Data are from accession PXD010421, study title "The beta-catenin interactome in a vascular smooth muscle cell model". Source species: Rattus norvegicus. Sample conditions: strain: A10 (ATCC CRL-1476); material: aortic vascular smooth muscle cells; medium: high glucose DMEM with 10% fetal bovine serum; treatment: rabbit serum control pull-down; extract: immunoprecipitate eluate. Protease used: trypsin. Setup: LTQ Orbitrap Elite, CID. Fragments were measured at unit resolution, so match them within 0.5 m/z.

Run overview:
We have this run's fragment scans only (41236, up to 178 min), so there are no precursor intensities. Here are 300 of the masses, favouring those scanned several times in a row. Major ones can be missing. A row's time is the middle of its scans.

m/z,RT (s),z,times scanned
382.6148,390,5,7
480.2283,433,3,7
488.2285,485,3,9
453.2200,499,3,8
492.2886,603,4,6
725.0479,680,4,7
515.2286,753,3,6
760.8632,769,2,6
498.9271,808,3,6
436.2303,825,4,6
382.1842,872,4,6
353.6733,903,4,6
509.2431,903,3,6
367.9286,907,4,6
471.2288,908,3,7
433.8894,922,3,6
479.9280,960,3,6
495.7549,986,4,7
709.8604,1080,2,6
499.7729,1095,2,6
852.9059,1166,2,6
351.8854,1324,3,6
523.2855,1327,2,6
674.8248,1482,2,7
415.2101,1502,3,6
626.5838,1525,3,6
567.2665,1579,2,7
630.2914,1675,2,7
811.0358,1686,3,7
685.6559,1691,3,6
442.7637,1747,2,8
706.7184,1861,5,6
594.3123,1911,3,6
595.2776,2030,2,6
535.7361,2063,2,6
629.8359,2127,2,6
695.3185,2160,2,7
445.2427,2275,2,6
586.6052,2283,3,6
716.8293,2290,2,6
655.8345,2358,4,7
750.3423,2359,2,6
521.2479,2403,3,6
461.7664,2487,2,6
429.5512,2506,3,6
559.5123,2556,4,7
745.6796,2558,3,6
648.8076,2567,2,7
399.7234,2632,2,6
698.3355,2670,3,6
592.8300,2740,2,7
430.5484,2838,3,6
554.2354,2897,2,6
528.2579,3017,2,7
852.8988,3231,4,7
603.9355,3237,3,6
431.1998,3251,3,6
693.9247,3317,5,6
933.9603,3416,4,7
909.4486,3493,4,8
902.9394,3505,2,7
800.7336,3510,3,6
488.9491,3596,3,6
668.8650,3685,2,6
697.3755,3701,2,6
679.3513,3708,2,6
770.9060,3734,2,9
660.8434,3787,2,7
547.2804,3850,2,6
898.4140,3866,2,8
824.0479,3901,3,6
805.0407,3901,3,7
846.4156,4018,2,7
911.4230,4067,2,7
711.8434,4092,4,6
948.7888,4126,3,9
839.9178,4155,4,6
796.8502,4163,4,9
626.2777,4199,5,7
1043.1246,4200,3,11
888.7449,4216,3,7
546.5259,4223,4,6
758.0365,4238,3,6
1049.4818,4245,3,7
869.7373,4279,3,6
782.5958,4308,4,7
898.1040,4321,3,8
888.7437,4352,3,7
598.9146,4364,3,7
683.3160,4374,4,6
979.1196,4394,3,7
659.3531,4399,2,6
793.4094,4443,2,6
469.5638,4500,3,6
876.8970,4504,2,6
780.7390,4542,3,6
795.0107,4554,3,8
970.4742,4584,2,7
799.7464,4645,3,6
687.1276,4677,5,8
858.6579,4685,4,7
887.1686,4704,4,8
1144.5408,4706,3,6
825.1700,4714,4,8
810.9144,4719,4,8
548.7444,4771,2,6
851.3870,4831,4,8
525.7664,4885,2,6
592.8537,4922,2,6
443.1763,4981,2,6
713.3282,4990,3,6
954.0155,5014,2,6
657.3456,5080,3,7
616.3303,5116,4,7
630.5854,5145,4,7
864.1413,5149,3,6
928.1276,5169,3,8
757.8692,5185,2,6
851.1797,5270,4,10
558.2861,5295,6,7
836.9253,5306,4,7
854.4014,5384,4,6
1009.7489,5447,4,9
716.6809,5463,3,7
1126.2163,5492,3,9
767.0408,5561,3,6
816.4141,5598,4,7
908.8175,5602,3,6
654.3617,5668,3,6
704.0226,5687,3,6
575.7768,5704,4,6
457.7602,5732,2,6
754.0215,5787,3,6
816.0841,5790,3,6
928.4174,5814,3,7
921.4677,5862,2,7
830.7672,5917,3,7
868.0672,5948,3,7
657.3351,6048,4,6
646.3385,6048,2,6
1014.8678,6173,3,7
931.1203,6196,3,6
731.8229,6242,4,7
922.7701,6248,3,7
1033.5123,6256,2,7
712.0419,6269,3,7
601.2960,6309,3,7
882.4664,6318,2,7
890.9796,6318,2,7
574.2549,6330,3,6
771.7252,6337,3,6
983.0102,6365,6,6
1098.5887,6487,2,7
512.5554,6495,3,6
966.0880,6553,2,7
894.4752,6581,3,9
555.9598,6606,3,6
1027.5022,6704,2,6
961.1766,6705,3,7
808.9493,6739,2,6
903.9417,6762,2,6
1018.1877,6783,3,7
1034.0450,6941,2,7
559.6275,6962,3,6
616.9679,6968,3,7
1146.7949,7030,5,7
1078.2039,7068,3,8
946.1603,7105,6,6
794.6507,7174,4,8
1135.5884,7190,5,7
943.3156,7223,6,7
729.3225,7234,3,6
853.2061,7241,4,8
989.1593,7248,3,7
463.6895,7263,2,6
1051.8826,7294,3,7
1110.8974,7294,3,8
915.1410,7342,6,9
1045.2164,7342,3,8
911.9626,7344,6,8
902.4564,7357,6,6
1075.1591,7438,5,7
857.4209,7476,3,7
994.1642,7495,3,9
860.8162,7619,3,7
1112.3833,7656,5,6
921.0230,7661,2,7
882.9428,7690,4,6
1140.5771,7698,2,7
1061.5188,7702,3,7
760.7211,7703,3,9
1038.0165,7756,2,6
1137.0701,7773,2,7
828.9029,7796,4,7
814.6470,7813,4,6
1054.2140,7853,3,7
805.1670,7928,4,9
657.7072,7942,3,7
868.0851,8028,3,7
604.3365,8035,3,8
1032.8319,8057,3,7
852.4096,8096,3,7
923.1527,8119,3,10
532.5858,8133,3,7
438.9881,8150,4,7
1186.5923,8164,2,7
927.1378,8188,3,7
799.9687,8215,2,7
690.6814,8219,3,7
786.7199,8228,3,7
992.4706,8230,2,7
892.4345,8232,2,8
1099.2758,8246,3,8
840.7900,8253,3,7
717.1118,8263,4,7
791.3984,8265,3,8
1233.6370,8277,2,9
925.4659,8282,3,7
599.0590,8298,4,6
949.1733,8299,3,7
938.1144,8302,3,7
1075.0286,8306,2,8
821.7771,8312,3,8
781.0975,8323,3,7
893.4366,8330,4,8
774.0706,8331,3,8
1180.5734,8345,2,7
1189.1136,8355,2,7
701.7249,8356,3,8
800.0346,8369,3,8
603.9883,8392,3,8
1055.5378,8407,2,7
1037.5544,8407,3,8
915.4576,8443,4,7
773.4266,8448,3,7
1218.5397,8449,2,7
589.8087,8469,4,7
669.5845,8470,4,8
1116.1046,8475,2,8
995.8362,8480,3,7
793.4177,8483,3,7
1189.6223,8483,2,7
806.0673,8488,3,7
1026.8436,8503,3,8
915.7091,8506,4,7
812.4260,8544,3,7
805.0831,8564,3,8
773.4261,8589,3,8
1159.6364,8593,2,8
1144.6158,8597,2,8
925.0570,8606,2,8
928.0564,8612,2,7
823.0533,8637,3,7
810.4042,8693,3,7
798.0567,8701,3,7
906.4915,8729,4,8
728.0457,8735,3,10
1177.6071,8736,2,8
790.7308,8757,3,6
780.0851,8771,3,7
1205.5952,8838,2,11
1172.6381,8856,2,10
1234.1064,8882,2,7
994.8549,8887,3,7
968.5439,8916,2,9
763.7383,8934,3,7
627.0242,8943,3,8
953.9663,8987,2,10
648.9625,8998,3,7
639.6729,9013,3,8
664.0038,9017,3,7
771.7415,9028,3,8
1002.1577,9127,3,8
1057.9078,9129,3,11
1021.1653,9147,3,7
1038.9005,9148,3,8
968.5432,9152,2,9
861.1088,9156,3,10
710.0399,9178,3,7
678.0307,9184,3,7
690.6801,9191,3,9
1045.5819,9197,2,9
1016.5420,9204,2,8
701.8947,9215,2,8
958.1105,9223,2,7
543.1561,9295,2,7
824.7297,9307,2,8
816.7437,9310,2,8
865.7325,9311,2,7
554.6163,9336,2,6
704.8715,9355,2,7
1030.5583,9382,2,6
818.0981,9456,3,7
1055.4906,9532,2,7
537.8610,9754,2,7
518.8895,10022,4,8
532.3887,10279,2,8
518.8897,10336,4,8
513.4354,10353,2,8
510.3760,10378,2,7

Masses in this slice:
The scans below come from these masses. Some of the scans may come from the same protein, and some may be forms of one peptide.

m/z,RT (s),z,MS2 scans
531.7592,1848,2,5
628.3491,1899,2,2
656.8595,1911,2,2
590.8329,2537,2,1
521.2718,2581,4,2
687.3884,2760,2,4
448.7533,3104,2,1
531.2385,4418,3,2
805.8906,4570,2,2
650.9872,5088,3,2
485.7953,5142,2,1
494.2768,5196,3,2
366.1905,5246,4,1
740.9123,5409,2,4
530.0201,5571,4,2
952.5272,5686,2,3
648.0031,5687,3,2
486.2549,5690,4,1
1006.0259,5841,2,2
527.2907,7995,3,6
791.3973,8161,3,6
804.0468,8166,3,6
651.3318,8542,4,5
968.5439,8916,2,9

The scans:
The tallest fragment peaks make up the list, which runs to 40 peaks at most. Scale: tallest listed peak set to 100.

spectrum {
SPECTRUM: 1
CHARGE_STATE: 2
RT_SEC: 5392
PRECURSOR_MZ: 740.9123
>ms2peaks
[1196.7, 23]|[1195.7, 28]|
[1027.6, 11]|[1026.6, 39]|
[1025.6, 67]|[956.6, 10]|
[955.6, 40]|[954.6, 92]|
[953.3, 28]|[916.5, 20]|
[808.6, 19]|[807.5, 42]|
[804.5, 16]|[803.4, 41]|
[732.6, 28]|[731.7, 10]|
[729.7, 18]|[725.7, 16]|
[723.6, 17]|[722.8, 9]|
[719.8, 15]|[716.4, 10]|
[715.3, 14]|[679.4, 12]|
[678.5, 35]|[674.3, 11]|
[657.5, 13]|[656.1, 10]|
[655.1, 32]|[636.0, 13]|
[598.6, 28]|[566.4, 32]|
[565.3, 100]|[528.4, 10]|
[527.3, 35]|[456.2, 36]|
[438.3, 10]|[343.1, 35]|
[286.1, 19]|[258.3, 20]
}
Peaks accounted for: {"565.3": "y5", "954.6": "y8", "1025.6": "y9", "807.5": "y7", "803.4": "b7", "955.6": "y8 M+1", "1026.6": "y9 M+1", "456.2": "b4", "527.3": "b5", "343.1": "b3", "678.5": "y6", "655.1": "y12²⁺", "566.4": "y5 M+1", "1195.7": "y11", "598.6": "y11²⁺", "1196.7": "y11 M+1", "916.5": "b8", "258.3": "a2", "808.6": "y7 M+1", "286.1": "b2", "804.5": "b7 M+1", "679.4": "y6 M+1", "674.3": "b6", "528.4": "b5 M+1", "438.3": "b4-H2O"}
Leading candidate: (cam)-DLGLAFEIPAHIK
Est. probability: 80%
Next best: D(cam)LGLAFEIPAHIK (10%)
Too few site-determining ions to place the modification firmly.
From: ATP-dependent RNA helicase DDX1 (Ddx1, Q641Y8)

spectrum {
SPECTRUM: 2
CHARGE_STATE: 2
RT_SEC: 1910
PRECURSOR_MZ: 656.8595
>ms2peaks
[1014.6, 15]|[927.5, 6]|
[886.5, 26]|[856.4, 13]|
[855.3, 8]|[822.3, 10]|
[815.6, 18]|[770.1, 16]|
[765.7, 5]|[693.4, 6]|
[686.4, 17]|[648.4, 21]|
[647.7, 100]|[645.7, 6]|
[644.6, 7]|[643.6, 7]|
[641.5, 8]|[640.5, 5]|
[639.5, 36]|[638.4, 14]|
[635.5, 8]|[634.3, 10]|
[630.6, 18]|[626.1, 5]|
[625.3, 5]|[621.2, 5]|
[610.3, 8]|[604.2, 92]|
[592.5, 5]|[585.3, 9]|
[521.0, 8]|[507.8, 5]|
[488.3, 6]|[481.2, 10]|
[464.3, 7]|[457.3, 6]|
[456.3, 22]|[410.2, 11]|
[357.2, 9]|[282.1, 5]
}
Peaks accounted for: {"647.7": "p-H2O²⁺", "886.5": "y8", "456.3": "y4", "815.6": "y7", "686.4": "y6", "1014.6": "y9", "410.2": "b3-NH3", "481.2": "b4-NH3", "585.3": "y5", "610.3": "b5-NH3", "457.3": "y4 M+1", "282.1": "b2-NH3", "507.8": "y9²⁺"}
Leading candidate: (cam)-QLQAETEPIVK
Est. probability: 35%
Next best: nothing close
From: Eukaryotic translation initiation factor 3 subunit E (Eif3e, Q641X8), if the peptide is right

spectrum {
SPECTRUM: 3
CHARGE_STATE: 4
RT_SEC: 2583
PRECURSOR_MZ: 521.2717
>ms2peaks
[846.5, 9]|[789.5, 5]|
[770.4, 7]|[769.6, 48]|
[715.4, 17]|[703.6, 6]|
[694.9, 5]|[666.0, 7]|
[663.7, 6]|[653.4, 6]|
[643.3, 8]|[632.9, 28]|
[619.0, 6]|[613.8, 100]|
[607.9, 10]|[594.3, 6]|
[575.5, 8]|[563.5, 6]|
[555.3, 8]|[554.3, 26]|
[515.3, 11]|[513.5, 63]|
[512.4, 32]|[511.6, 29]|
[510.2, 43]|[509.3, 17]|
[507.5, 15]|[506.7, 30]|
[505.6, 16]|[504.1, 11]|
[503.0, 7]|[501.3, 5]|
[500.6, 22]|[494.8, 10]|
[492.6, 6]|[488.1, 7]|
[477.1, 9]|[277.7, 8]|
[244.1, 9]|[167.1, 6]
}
Peaks accounted for: {"613.8": "y17³⁺ or b17³⁺", "513.5": "y14³⁺", "769.6": "y14²⁺", "510.2": "b14³⁺", "554.3": "y5", "715.4": "b13²⁺", "494.8": "y9²⁺", "244.1": "y2 or b2", "277.7": "y5²⁺", "555.3": "y5 M+1", "666.0": "b12²⁺", "653.4": "y6", "563.5": "y10²⁺", "663.7": "y12²⁺"}
Leading candidate: (cam)-GEDSVPDTVHHVVVPVNPK
Est. probability: 40%
Next best: GE(cam)DSVPDTVHHVVVPVNPK (10%); GED(cam)SVPDTVHHVVVPVNPK (10%)
Too few site-determining ions to place the modification firmly.
From: ATP-dependent RNA helicase DDX1 (Ddx1, Q641Y8), if the peptide is right

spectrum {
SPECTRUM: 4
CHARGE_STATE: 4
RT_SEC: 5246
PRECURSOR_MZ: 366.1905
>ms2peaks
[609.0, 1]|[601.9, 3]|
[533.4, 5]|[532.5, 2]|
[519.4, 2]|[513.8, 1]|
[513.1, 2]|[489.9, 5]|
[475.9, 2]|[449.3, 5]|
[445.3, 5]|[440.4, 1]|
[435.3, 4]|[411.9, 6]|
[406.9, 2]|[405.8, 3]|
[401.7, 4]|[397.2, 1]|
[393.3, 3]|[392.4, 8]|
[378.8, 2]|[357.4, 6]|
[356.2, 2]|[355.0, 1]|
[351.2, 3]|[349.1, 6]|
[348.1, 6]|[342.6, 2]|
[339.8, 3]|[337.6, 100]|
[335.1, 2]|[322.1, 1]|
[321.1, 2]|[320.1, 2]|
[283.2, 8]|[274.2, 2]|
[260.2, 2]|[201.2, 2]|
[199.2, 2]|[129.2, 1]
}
Peaks accounted for: {"533.4": "b10²⁺", "339.8": "y6²⁺", "601.9": "b11²⁺", "260.2": "y2"}
Leading candidate: DLGLAFEIPAHIK plus a calcium ion in place of two protons (+37.947 Da), site not determined
Est. probability: 40%
Next best: nothing close
From: ATP-dependent RNA helicase DDX1 (Ddx1, Q641Y8), if the peptide is right

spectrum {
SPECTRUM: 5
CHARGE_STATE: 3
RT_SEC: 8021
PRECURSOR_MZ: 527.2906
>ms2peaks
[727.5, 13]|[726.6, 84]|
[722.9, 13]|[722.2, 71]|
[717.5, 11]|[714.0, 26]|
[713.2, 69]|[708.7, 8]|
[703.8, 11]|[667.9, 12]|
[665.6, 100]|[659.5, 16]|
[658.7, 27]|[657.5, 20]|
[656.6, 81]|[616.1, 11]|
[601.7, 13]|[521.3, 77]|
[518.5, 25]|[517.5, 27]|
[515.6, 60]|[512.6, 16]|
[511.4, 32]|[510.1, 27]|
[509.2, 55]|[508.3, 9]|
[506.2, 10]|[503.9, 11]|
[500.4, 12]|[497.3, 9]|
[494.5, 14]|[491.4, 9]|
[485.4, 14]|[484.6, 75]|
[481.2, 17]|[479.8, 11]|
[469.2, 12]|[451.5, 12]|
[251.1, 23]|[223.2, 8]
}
Peaks accounted for: {"665.6": "y11²⁺", "521.3": "p-H2O³⁺", "722.2": "y12²⁺", "251.1": "b2", "494.5": "b8²⁺", "667.9": "b11²⁺", "717.5": "b12²⁺", "616.1": "y10²⁺", "497.3": "b4", "223.2": "a2"}
Leading candidate: HLVFPLLEFLSVK with a calcium ion in place of two protons (+37.947 Da); the site is not settled
Est. probability: 90%
Next best: nothing close
From: Eukaryotic translation initiation factor 3 subunit E (Eif3e, Q641X8)

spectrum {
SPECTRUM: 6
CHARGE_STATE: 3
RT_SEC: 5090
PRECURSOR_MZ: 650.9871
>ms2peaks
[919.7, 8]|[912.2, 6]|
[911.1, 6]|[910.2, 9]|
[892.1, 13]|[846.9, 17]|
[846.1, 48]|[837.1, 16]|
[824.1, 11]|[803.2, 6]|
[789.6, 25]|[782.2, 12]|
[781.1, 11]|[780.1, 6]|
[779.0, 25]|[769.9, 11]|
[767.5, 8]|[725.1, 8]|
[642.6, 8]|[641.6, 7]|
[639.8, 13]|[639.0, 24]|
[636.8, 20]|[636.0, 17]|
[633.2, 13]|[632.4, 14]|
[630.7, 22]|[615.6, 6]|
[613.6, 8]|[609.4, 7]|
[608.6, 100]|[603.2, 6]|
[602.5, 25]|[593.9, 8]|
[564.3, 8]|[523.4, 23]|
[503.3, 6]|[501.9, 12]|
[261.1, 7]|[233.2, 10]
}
Peaks accounted for: {"846.1": "b7", "779.0": "y6", "846.9": "b7 M+1", "892.1": "y7", "910.2": "y15-H2O²⁺", "725.1": "b12²⁺", "919.7": "y15²⁺", "780.1": "y6 M+1", "503.3": "y4"}
Leading candidate: LYC(cam)KGADNVIFERLSK plus a calcium ion in place of two protons (+37.947 Da), site not determined
Est. probability: 40%
Next best: nothing close
From: Phospholipid-transporting ATPase (Atp8a2, A0A8I5ZQP3), if the peptide is right

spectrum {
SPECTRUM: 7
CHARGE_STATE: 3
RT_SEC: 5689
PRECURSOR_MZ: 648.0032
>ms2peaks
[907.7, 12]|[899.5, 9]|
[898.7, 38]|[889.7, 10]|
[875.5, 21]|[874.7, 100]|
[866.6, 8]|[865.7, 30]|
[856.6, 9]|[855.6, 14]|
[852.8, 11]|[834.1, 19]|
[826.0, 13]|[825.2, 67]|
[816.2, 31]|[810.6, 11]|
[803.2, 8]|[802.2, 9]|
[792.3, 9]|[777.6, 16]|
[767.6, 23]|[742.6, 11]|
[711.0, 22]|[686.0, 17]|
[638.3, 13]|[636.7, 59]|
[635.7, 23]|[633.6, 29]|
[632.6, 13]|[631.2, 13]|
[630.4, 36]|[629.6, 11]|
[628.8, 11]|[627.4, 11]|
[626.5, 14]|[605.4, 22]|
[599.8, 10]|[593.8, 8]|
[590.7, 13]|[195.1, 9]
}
Peaks accounted for: {"874.7": "y16²⁺", "825.2": "y15²⁺", "898.7": "b17²⁺", "816.2": "y15-H2O²⁺", "865.7": "y16-H2O²⁺", "767.6": "y14²⁺", "711.0": "y13²⁺", "834.1": "b16²⁺", "777.6": "b15²⁺", "626.5": "y6-H2O", "195.1": "b2"}
Leading candidate: GHVDILAPTVQELAALEK with a calcium ion in place of two protons (+37.947 Da) (unlocalised)
Est. probability: 90%
Next best: nothing close
From: ATP-dependent RNA helicase DDX1 (Ddx1, Q641Y8)

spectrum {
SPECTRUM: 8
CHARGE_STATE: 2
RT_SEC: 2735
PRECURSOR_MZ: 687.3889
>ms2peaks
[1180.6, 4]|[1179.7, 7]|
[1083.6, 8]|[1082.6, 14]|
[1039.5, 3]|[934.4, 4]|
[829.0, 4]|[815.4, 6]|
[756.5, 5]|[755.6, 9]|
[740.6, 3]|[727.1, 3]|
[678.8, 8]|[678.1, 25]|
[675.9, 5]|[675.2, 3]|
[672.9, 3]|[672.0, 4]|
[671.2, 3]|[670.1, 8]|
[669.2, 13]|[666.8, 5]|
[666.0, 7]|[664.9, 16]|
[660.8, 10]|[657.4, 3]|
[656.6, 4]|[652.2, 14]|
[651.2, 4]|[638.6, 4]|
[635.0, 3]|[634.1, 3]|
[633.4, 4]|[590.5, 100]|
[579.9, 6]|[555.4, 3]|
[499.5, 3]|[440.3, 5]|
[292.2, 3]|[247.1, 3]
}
Peaks accounted for: {"590.5": "y11²⁺", "678.1": "p-H2O²⁺", "652.2": "y6", "1082.6": "y10", "1083.6": "y10 M+1", "1179.7": "y11", "815.4": "y7", "440.3": "y4", "1180.6": "y11 M+1", "934.4": "b8", "292.2": "b2"}
Leading candidate: (cam)-HPPAVYVLPPAR
Est. probability: 30%
Next best: H(cam)PPAVYVLPPAR (10%)
Too few site-determining ions to place the modification firmly.

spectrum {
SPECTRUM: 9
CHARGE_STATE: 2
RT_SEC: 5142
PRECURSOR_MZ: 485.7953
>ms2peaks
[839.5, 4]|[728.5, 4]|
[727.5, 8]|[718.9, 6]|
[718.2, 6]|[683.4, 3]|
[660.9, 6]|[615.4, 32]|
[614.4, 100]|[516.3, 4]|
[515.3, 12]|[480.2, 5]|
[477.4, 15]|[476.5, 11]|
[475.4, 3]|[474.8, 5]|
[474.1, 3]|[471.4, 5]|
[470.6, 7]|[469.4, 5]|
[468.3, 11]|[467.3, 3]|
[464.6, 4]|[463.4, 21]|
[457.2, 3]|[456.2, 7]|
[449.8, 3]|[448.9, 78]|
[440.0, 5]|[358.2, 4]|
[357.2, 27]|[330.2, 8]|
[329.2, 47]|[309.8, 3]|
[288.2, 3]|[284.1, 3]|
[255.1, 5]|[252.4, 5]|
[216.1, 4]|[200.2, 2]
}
Peaks accounted for: {"614.4": "y5", "329.2": "a2", "615.4": "y5 M+1", "357.2": "b2", "515.3": "y4", "476.5": "p-H2O²⁺", "727.5": "y6", "456.2": "b3", "216.1": "a1", "516.3": "y4 M+1", "358.2": "b2 M+1", "728.5": "y6 M+1", "683.4": "b5", "288.2": "y2", "457.2": "b3 M+1"}
Leading candidate: (cam)-WIVNLIR
Est. probability: 90%
Next best: nothing close
From: Eukaryotic translation initiation factor 3 subunit E (Eif3e, Q641X8)

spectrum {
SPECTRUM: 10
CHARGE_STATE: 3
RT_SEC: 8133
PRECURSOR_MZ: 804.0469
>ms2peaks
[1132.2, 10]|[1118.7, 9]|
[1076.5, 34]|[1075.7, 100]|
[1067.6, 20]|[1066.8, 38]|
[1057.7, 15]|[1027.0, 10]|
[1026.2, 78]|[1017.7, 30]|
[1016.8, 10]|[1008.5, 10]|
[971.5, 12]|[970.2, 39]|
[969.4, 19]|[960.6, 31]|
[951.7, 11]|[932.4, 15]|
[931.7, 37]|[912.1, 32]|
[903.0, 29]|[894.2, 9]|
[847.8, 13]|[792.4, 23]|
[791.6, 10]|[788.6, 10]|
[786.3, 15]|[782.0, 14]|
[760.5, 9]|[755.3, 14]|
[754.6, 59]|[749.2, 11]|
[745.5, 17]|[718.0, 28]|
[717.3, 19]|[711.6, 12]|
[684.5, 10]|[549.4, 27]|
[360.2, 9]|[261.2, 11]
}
Peaks accounted for: {"1075.7": "y19²⁺", "1026.2": "y18²⁺", "931.7": "b17²⁺", "912.1": "y16²⁺", "960.6": "y17-H2O²⁺", "903.0": "y16-H2O²⁺", "549.4": "y4", "717.3": "b6", "969.4": "y17²⁺", "847.8": "y15²⁺", "971.5": "y8", "711.6": "b13-H2O²⁺", "261.2": "b2", "749.2": "b14²⁺", "1132.2": "y20²⁺", "788.6": "b7", "760.5": "a7", "1118.7": "b20²⁺", "360.2": "b3"}
Leading candidate: FLVLDEADGLLSQGYSDFINR plus a calcium ion in place of two protons (+37.947 Da), site not determined
Est. probability: 40%
Next best: nothing close
From: ATP-dependent RNA helicase DDX1 (Ddx1, Q641Y8), if the peptide is right

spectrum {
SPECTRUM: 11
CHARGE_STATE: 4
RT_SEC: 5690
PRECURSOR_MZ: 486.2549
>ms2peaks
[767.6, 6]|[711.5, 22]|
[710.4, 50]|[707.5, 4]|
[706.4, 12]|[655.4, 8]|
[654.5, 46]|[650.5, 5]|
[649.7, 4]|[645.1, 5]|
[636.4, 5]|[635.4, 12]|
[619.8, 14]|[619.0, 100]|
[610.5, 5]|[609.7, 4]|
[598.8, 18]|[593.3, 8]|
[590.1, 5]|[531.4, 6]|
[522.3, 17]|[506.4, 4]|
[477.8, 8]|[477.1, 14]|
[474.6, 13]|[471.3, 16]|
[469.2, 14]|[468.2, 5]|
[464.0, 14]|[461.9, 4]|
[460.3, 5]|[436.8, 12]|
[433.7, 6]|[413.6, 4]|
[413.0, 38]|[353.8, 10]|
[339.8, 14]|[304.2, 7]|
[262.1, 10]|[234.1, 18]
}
Peaks accounted for: {"619.0": "y11²⁺", "710.4": "y13²⁺", "654.5": "y12²⁺", "522.3": "b5", "635.4": "b6", "706.4": "b7 or b13²⁺", "353.8": "b7²⁺", "262.1": "b5²⁺", "767.6": "y14²⁺", "531.4": "y5", "460.3": "y4", "636.4": "b6 M+1", "649.7": "b12²⁺"}
Leading candidate: GHVDILAPTVQELAALEK with a calcium ion in place of two protons (+37.947 Da) (unlocalised)
Est. probability: 40%
Next best: nothing close
From: ATP-dependent RNA helicase DDX1 (Ddx1, Q641Y8), if the peptide is right

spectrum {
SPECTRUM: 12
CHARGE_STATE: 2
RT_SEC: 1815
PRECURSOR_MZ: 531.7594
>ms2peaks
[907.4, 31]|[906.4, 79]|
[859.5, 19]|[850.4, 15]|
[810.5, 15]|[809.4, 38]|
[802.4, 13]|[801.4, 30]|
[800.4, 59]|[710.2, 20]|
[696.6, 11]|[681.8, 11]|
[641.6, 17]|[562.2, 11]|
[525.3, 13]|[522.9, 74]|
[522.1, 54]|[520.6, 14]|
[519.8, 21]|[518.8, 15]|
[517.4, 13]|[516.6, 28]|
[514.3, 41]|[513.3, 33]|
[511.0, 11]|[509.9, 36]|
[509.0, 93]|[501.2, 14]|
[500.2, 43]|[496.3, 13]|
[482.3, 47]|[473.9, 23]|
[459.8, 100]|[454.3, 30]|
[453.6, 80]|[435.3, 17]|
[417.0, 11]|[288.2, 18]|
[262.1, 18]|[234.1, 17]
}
Peaks accounted for: -
Leading candidate: no confident match

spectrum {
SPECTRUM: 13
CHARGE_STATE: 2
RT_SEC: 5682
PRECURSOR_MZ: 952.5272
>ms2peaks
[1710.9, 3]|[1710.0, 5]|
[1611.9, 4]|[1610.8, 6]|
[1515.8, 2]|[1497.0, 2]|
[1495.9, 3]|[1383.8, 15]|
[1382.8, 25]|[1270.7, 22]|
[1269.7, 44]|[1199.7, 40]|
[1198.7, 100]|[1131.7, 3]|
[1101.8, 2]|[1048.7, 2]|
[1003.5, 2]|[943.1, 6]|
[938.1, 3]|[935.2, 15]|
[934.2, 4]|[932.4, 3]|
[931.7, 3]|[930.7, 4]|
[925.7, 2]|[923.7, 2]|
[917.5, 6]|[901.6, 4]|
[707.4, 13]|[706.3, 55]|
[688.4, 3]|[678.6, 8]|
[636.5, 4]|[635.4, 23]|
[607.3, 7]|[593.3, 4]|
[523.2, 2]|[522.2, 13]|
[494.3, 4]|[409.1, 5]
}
Peaks accounted for: {"1198.7": "y11", "706.3": "b7", "1269.7": "y12", "1199.7": "y11 M+1", "1382.8": "y13", "635.4": "b6", "1270.7": "y12 M+1", "1383.8": "y13 M+1", "707.4": "b7 M+1", "522.2": "b5", "607.3": "a6", "409.1": "b4", "1710.0": "y16", "636.5": "b6 M+1", "494.3": "a5", "901.6": "y8", "1495.9": "y14", "688.4": "b7-H2O", "1131.7": "b11", "1710.9": "y16 M+1", "1515.8": "b15", "1003.5": "b10", "1497.0": "y14 M+1", "523.2": "b5 M+1"}
Leading candidate: GHVDILAPTVQELAALEK
Est. probability: 99%
Next best: nothing close
From: ATP-dependent RNA helicase DDX1 (Ddx1, Q641Y8)

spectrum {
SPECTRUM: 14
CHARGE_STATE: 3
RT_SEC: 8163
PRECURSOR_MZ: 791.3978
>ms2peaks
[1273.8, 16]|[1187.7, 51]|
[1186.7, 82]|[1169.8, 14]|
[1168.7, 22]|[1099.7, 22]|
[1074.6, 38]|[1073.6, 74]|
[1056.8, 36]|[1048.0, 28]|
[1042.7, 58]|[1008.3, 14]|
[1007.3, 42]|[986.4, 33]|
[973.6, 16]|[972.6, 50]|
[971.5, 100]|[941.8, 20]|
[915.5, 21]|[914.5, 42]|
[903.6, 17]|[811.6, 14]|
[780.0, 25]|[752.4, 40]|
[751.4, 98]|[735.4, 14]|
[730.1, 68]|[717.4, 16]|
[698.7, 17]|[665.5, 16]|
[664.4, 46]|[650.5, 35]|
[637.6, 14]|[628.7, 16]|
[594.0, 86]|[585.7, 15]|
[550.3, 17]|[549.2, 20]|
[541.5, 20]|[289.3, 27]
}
Peaks accounted for: {"971.5": "y8", "751.4": "y6", "594.0": "y10²⁺ or b11²⁺", "1186.7": "y10 or b11", "1073.6": "b10", "730.1": "b14²⁺", "1042.7": "b19²⁺", "972.6": "y8 M+1", "664.4": "y5", "914.5": "y7", "1007.3": "y18²⁺", "752.4": "y6 M+1", "1074.6": "b10 M+1", "1056.8": "y19²⁺", "650.5": "y11²⁺", "986.4": "b18²⁺", "289.3": "y2", "1168.7": "b11-H2O", "1099.7": "b20²⁺ or y9", "915.5": "y7 M+1", "549.2": "y4", "903.6": "b17-H2O²⁺ or b8", "1273.8": "b12", "717.4": "b6", "628.7": "b12-H2O²⁺", "665.5": "y5 M+1", "1169.8": "b11-H2O M+1", "811.6": "b15²⁺", "637.6": "b12²⁺", "735.4": "y13²⁺"}
Leading candidate: FLVLDEADGLLSQGYSDFINR
Est. probability: 99%
Next best: nothing close
From: ATP-dependent RNA helicase DDX1 (Ddx1, Q641Y8)

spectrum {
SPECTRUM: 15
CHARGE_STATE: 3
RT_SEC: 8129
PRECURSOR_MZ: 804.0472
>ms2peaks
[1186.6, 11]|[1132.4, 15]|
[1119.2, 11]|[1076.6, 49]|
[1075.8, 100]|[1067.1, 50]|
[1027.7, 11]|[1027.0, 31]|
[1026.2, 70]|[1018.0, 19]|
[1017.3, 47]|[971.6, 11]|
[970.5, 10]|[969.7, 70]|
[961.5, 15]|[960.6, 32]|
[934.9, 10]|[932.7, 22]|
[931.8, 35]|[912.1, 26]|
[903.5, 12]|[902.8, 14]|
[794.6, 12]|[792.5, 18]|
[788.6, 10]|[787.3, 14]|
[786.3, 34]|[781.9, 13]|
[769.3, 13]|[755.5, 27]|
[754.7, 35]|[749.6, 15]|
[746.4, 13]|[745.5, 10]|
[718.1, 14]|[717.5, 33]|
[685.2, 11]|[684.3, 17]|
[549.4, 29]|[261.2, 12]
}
Relative to scan 14, the neutral mass is about 37.95 Da heavier. Shared peaks include that scan's y4 and y8. Moved by the same mass, divided by the ion's charge: that scan's y18²⁺ to 1026.2, y19²⁺ to 1075.8.
Peaks accounted for: {"1075.8": "y19²⁺", "969.7": "y17²⁺", "1026.2": "y18²⁺", "931.8": "b17²⁺", "549.4": "y4", "912.1": "y16²⁺", "1132.4": "y20²⁺", "261.2": "b2", "1186.6": "y10", "971.6": "y8"}
Leading candidate: FLVLDEADGLLSQGYSDFINR and a calcium ion in place of two protons (+37.947 Da), position not fixed by the fragments
Est. probability: 90%
Next best: nothing close
From: ATP-dependent RNA helicase DDX1 (Ddx1, Q641Y8)

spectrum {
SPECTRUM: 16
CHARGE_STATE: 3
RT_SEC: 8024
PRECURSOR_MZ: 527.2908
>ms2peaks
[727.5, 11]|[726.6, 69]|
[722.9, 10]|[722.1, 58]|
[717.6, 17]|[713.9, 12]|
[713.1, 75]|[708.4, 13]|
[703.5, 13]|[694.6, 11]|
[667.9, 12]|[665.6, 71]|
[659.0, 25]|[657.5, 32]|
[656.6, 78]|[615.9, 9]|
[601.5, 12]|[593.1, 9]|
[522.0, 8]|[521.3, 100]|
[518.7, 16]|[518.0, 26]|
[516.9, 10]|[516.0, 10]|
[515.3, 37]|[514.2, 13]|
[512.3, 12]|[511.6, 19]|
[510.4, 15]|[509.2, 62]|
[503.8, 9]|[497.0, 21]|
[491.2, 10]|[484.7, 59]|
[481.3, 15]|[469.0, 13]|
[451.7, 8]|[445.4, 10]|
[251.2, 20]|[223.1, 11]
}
Same precursor as scan 5 and at about the same time. Shared peaks include that scan's b2, b11²⁺, b12²⁺, y11²⁺ and y12²⁺.
Peaks accounted for: {"521.3": "p-H2O³⁺", "665.6": "y11²⁺", "722.1": "y12²⁺", "659.0": "b11-H2O²⁺", "251.2": "b2", "717.6": "b12²⁺", "667.9": "b11²⁺", "223.1": "a2"}
Leading candidate: HLVFPLLEFLSVK, carrying a calcium ion in place of two protons (+37.947 Da) at an undetermined site
Est. probability: 85%
Next best: nothing close
From: Eukaryotic translation initiation factor 3 subunit E (Eif3e, Q641X8)

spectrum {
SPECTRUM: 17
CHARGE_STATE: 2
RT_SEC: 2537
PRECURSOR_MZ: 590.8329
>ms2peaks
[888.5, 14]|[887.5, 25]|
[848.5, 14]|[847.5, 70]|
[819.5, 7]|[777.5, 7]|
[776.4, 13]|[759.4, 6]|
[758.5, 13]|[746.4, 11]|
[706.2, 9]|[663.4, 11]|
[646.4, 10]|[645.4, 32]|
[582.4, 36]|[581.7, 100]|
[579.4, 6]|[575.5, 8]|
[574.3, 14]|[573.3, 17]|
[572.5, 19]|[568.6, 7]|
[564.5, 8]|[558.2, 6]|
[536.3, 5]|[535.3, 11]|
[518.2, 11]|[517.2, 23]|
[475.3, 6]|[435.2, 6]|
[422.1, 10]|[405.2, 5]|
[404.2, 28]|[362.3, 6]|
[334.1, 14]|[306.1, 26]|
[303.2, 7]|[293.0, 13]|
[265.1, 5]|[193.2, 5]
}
Peaks accounted for: {"581.7": "p-H2O²⁺", "847.5": "y8", "645.4": "y6", "306.1": "a2", "574.3": "y5", "848.5": "y8 M+1", "334.1": "b2", "746.4": "y7", "646.4": "y6 M+1", "706.2": "b6", "819.5": "b7", "475.3": "y4", "435.2": "b3", "362.3": "y3", "536.3": "b4", "193.2": "a1"}
Leading candidate: (cam)-YLTTAVITNK
Est. probability: 70%
Next best: nothing close
From: Eukaryotic translation initiation factor 3 subunit E (Eif3e, Q641X8), if the peptide is right

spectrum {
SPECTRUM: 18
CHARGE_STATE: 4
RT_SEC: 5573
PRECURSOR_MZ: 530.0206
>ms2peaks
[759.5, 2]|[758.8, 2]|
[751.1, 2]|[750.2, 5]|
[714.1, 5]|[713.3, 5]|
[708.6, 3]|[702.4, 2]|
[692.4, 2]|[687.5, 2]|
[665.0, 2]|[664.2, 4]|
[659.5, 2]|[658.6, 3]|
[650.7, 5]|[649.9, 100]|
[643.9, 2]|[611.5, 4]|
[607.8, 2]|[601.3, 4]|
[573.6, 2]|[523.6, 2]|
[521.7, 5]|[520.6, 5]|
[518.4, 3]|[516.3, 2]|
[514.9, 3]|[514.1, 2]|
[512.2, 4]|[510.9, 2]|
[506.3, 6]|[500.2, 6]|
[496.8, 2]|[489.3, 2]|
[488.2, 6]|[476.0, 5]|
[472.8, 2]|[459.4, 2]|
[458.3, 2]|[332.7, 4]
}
Peaks accounted for: -
Leading candidate: no reliable match

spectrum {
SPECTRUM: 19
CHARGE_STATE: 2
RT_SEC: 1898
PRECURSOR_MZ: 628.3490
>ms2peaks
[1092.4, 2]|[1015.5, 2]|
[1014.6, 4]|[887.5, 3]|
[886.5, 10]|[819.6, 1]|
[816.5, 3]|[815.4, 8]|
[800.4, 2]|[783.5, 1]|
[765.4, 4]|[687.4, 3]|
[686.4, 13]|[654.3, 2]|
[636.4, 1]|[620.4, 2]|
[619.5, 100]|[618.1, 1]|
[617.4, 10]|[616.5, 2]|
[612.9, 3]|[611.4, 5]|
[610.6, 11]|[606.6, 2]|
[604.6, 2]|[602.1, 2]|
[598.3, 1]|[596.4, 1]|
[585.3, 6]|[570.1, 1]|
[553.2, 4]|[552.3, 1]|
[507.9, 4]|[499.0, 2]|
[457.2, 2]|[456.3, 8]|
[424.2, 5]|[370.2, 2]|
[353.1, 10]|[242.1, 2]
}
Peaks accounted for: {"619.5": "p-H2O²⁺", "686.4": "y6", "353.1": "b3-NH3", "886.5": "y8", "456.3": "y4", "815.4": "y7", "585.3": "y5", "424.2": "b4-NH3", "1014.6": "y9", "553.2": "b5-NH3", "507.9": "y9²⁺", "687.4": "y6 M+1", "816.5": "y7 M+1", "887.5": "y8 M+1", "654.3": "b6-NH3", "1015.5": "y9 M+1", "457.2": "y4 M+1", "370.2": "b3", "552.3": "b5-H2O"}
Leading candidate: QLQAETEPIVK
Est. probability: 99%
Next best: nothing close
From: Eukaryotic translation initiation factor 3 subunit E (Eif3e, Q641X8)

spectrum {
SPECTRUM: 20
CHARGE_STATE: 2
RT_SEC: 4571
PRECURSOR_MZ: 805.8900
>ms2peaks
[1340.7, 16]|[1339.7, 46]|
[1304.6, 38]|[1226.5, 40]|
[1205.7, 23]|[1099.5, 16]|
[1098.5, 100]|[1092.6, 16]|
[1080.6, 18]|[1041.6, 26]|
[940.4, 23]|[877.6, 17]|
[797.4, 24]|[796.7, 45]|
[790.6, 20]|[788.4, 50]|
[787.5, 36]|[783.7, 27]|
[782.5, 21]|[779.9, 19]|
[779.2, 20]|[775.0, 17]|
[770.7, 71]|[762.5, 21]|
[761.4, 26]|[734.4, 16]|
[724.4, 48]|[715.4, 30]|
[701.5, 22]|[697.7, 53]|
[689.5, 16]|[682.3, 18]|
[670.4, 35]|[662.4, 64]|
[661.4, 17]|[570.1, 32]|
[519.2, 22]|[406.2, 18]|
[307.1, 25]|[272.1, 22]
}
Peaks accounted for: {"1098.5": "y9", "1339.7": "y11", "796.7": "p-H2O²⁺", "1226.5": "y10", "1304.6": "b11", "670.4": "y11²⁺", "1041.6": "y8", "307.1": "y2", "940.4": "y7", "1205.7": "b10", "272.1": "b2", "519.2": "y4", "406.2": "y3", "682.3": "y5", "661.4": "y11-H2O²⁺", "1092.6": "b9", "1340.7": "y11 M+1", "1099.5": "y9 M+1"}
Leading candidate: (cam)-DVLQGTEEYLVC(cam)K
Est. probability: 45%
Next best: D(cam)VLQGTEEYLVC(cam)K (20%)
Too few site-determining ions to place the modification firmly.

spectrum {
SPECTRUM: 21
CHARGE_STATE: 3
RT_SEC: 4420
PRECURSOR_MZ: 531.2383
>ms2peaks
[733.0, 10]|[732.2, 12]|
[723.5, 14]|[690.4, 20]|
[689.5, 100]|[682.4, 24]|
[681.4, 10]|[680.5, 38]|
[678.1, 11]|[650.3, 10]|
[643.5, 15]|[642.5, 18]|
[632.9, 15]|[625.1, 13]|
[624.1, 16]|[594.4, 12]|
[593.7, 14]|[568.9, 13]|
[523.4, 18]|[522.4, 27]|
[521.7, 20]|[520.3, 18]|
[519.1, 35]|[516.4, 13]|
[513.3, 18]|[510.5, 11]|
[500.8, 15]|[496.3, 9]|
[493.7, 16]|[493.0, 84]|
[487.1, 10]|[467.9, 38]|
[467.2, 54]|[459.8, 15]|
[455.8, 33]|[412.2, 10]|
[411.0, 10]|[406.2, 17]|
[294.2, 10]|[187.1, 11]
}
Peaks accounted for: {"689.5": "y11²⁺", "519.1": "y4", "455.8": "b8²⁺", "682.4": "y5", "513.3": "b5", "406.2": "y3 or y6²⁺", "632.9": "y10²⁺", "593.7": "b10²⁺", "723.5": "b12²⁺", "568.9": "y9²⁺", "187.1": "a2", "496.3": "b5-NH3"}
Leading candidate: DVLQGTEEYLVC(cam)K and a calcium ion in place of two protons (+37.947 Da), position not fixed by the fragments
Est. probability: 90%
Next best: nothing close

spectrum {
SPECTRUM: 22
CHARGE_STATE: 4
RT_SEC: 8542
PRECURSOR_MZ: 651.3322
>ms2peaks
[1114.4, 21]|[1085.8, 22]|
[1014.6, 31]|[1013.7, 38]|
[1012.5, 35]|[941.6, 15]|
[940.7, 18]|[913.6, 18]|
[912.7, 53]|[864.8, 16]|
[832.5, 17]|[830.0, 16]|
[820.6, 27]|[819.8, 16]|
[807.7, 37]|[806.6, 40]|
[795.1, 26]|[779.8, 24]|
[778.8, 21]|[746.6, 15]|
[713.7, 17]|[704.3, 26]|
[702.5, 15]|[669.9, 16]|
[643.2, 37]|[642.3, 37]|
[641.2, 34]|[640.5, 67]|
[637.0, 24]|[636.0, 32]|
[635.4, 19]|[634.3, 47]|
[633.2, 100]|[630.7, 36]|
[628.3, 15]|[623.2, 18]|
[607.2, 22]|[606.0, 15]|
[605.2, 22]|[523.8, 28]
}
Peaks accounted for: {"1013.7": "y17²⁺", "523.8": "y9²⁺", "820.6": "b15-H2O²⁺", "704.3": "y6", "795.1": "y13²⁺", "778.8": "b14²⁺", "832.5": "y7"}
Leading candidate: TGAFSIPVIQIVYETLKDQQEGK + a calcium ion in place of two protons (+37.947 Da) (site open)
Est. probability: 40%
Next best: nothing close
From: ATP-dependent RNA helicase DDX1 (Ddx1, Q641Y8), if the peptide is right

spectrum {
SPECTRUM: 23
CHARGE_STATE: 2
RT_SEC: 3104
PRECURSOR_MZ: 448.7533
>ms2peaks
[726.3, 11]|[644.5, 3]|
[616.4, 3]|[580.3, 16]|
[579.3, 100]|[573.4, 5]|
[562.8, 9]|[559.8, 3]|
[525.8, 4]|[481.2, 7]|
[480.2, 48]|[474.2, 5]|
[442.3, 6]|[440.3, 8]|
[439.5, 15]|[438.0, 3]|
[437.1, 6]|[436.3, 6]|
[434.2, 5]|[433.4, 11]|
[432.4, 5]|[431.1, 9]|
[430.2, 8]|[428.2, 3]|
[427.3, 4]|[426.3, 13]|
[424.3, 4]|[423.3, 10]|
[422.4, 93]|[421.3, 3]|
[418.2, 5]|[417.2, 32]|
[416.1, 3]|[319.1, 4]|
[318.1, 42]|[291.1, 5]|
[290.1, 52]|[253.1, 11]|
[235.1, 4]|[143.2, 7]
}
Peaks accounted for: {"579.3": "y5", "290.1": "a3", "480.2": "y4", "318.1": "b3", "417.2": "b4", "580.3": "y5 M+1", "726.3": "y6", "143.2": "a2", "481.2": "y4 M+1", "418.2": "b4 M+1"}
Leading candidate: LGFVFTGR
Est. probability: 85%
Next best: nothing close
From: Phospholipid-transporting ATPase (Atp8a2, A0A8I5ZQP3)

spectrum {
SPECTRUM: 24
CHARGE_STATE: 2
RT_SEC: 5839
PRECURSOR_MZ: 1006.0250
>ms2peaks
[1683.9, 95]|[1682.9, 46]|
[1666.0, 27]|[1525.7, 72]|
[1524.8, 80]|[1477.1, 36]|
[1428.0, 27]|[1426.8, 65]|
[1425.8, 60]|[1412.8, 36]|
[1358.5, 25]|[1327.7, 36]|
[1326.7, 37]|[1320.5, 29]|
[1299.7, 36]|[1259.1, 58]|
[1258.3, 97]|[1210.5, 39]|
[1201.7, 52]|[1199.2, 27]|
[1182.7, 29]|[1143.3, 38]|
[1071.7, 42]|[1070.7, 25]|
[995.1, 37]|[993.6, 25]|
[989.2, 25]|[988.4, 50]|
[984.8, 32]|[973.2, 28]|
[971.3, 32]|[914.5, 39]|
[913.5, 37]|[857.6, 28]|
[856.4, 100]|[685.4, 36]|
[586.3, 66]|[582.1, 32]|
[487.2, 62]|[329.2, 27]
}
Peaks accounted for: {"856.4": "y17²⁺", "1524.8": "b14", "1525.7": "b14 M+1", "586.3": "y6", "1426.8": "b13 M+1", "487.2": "y5", "1425.8": "b13", "1682.9": "b16", "913.5": "y9", "1326.7": "b12", "685.4": "y7", "1327.7": "b12 M+1", "1666.0": "b16-NH3", "329.2": "y3"}
Leading candidate: (cam)-DQLSVLDNGVDIVVGTPGR
Est. probability: 40%
Next best: nothing close
From: ATP-dependent RNA helicase DDX1 (Ddx1, Q641Y8), if the peptide is right

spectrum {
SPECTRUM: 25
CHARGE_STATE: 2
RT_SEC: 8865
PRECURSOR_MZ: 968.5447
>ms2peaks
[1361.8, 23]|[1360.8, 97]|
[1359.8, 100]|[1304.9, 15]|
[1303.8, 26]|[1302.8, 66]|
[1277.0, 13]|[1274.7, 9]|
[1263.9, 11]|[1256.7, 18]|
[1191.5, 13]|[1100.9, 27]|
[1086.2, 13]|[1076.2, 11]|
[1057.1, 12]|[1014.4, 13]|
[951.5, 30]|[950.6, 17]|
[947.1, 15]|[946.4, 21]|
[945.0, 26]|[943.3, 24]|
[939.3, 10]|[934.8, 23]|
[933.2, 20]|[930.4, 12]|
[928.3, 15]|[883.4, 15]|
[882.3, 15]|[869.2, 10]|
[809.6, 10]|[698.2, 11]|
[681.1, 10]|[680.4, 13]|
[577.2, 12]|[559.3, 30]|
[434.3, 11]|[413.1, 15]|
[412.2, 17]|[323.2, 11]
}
Peaks accounted for: {"1359.8": "y11", "1360.8": "y11 M+1", "559.3": "b6-H2O", "680.4": "y11²⁺", "1014.4": "b10", "577.2": "b6", "809.6": "y6"}
Leading candidate: TGAFSIPVIQIVYE(cam)TLK
Est. probability: 30%
Next best: nothing close
From: ATP-dependent RNA helicase DDX1 (Ddx1, Q641Y8), if the peptide is right

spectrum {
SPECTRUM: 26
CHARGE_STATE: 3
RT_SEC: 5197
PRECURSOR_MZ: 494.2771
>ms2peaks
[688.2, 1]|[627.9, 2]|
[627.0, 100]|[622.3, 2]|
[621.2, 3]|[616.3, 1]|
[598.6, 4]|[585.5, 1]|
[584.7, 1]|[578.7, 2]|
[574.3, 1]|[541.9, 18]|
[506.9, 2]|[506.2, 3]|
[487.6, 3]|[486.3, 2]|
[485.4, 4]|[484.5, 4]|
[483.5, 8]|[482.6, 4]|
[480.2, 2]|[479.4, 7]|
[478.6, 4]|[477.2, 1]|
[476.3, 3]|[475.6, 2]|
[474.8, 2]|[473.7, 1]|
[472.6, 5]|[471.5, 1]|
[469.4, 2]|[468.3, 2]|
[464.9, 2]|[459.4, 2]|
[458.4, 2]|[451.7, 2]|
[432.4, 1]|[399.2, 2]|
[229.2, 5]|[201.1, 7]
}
Peaks accounted for: {"627.0": "y11²⁺", "541.9": "y9²⁺", "201.1": "a2", "229.2": "b2", "598.6": "y10²⁺", "506.2": "y8²⁺"}
Leading candidate: DLGLAFEIPAH(cam)IK
Est. probability: 50%
Next best: DLGLAFE(cam)IPAHIK (15%)
Too few site-determining ions to place the modification firmly.
From: ATP-dependent RNA helicase DDX1 (Ddx1, Q641Y8), if the peptide is right

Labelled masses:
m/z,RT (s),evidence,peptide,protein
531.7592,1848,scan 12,no label,-
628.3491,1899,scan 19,QLQAETEPIVK,Eif3e
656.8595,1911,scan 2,(cam)-QLQAETEPIVK (only a guess),"Eif3e, if the peptide is right"
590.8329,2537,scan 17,(cam)-YLTTAVITNK (uncertain),"Eif3e, if the peptide is right"
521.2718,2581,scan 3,(cam)-GEDSVPDTVHHVVVPVNPK (only a guess),"Ddx1, if the peptide is right"
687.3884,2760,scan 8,(cam)-HPPAVYVLPPAR (only a guess),-
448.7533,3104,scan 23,LGFVFTGR,Atp8a2
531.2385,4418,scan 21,"DVLQGTEEYLVC(cam)K and a calcium ion in place of two protons (+37.947 Da), position not fixed by the fragments",-
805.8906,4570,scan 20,(cam)-DVLQGTEEYLVC(cam)K (only a guess),-
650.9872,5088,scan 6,"LYC(cam)KGADNVIFERLSK, carrying a calcium ion in place of two protons (+37.947 Da) at an undetermined site (only a guess)","Atp8a2, if the peptide is right"
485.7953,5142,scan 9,(cam)-WIVNLIR,Eif3e
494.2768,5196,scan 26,DLGLAFEIPAH(cam)IK (uncertain),"Ddx1, if the peptide is right"
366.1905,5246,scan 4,"DLGLAFEIPAHIK plus a calcium ion in place of two protons (+37.947 Da), site not determined (only a guess)","Ddx1, if the peptide is right"
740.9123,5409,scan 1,(cam)-DLGLAFEIPAHIK (site uncertain),Ddx1
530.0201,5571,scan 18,no label,-
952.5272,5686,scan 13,GHVDILAPTVQELAALEK,Ddx1
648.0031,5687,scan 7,"GHVDILAPTVQELAALEK and a calcium ion in place of two protons (+37.947 Da), position not fixed by the fragments",Ddx1
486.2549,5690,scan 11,GHVDILAPTVQELAALEK with a calcium ion in place of two protons (+37.947 Da) (unlocalised) (only a guess),"Ddx1, if the peptide is right"
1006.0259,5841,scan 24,(cam)-DQLSVLDNGVDIVVGTPGR (only a guess),"Ddx1, if the peptide is right"
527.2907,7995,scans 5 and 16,"HLVFPLLEFLSVK and a calcium ion in place of two protons (+37.947 Da), position not fixed by the fragments",Eif3e
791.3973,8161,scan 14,FLVLDEADGLLSQGYSDFINR,Ddx1
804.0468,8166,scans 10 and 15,"FLVLDEADGLLSQGYSDFINR and a calcium ion in place of two protons (+37.947 Da), position not fixed by the fragments",Ddx1
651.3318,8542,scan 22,TGAFSIPVIQIVYETLKDQQEGK with a calcium ion in place of two protons (+37.947 Da); the site is not settled (only a guess),"Ddx1, if the peptide is right"
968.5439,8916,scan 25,TGAFSIPVIQIVYE(cam)TLK (only a guess),"Ddx1, if the peptide is right"

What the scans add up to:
- Scans 1, 7, 13, 14 and 15: 3 peptides of ATP-dependent RNA helicase DDX1 (Ddx1, Q641Y8). These scans cover residues 211-223, 366-386 and 703-720 of its 740 residues. Scans 3, 4, 10, 11, 22, 24, 25 and 26 may belong here too.
- Scans 5, 9, 16 and 19: 3 peptides of Eukaryotic translation initiation factor 3 subunit E (Eif3e, Q641X8). These scans cover residues 17-29, 83-93 and 370-376 of its 445 residues. Scans 2 and 17 may belong here too.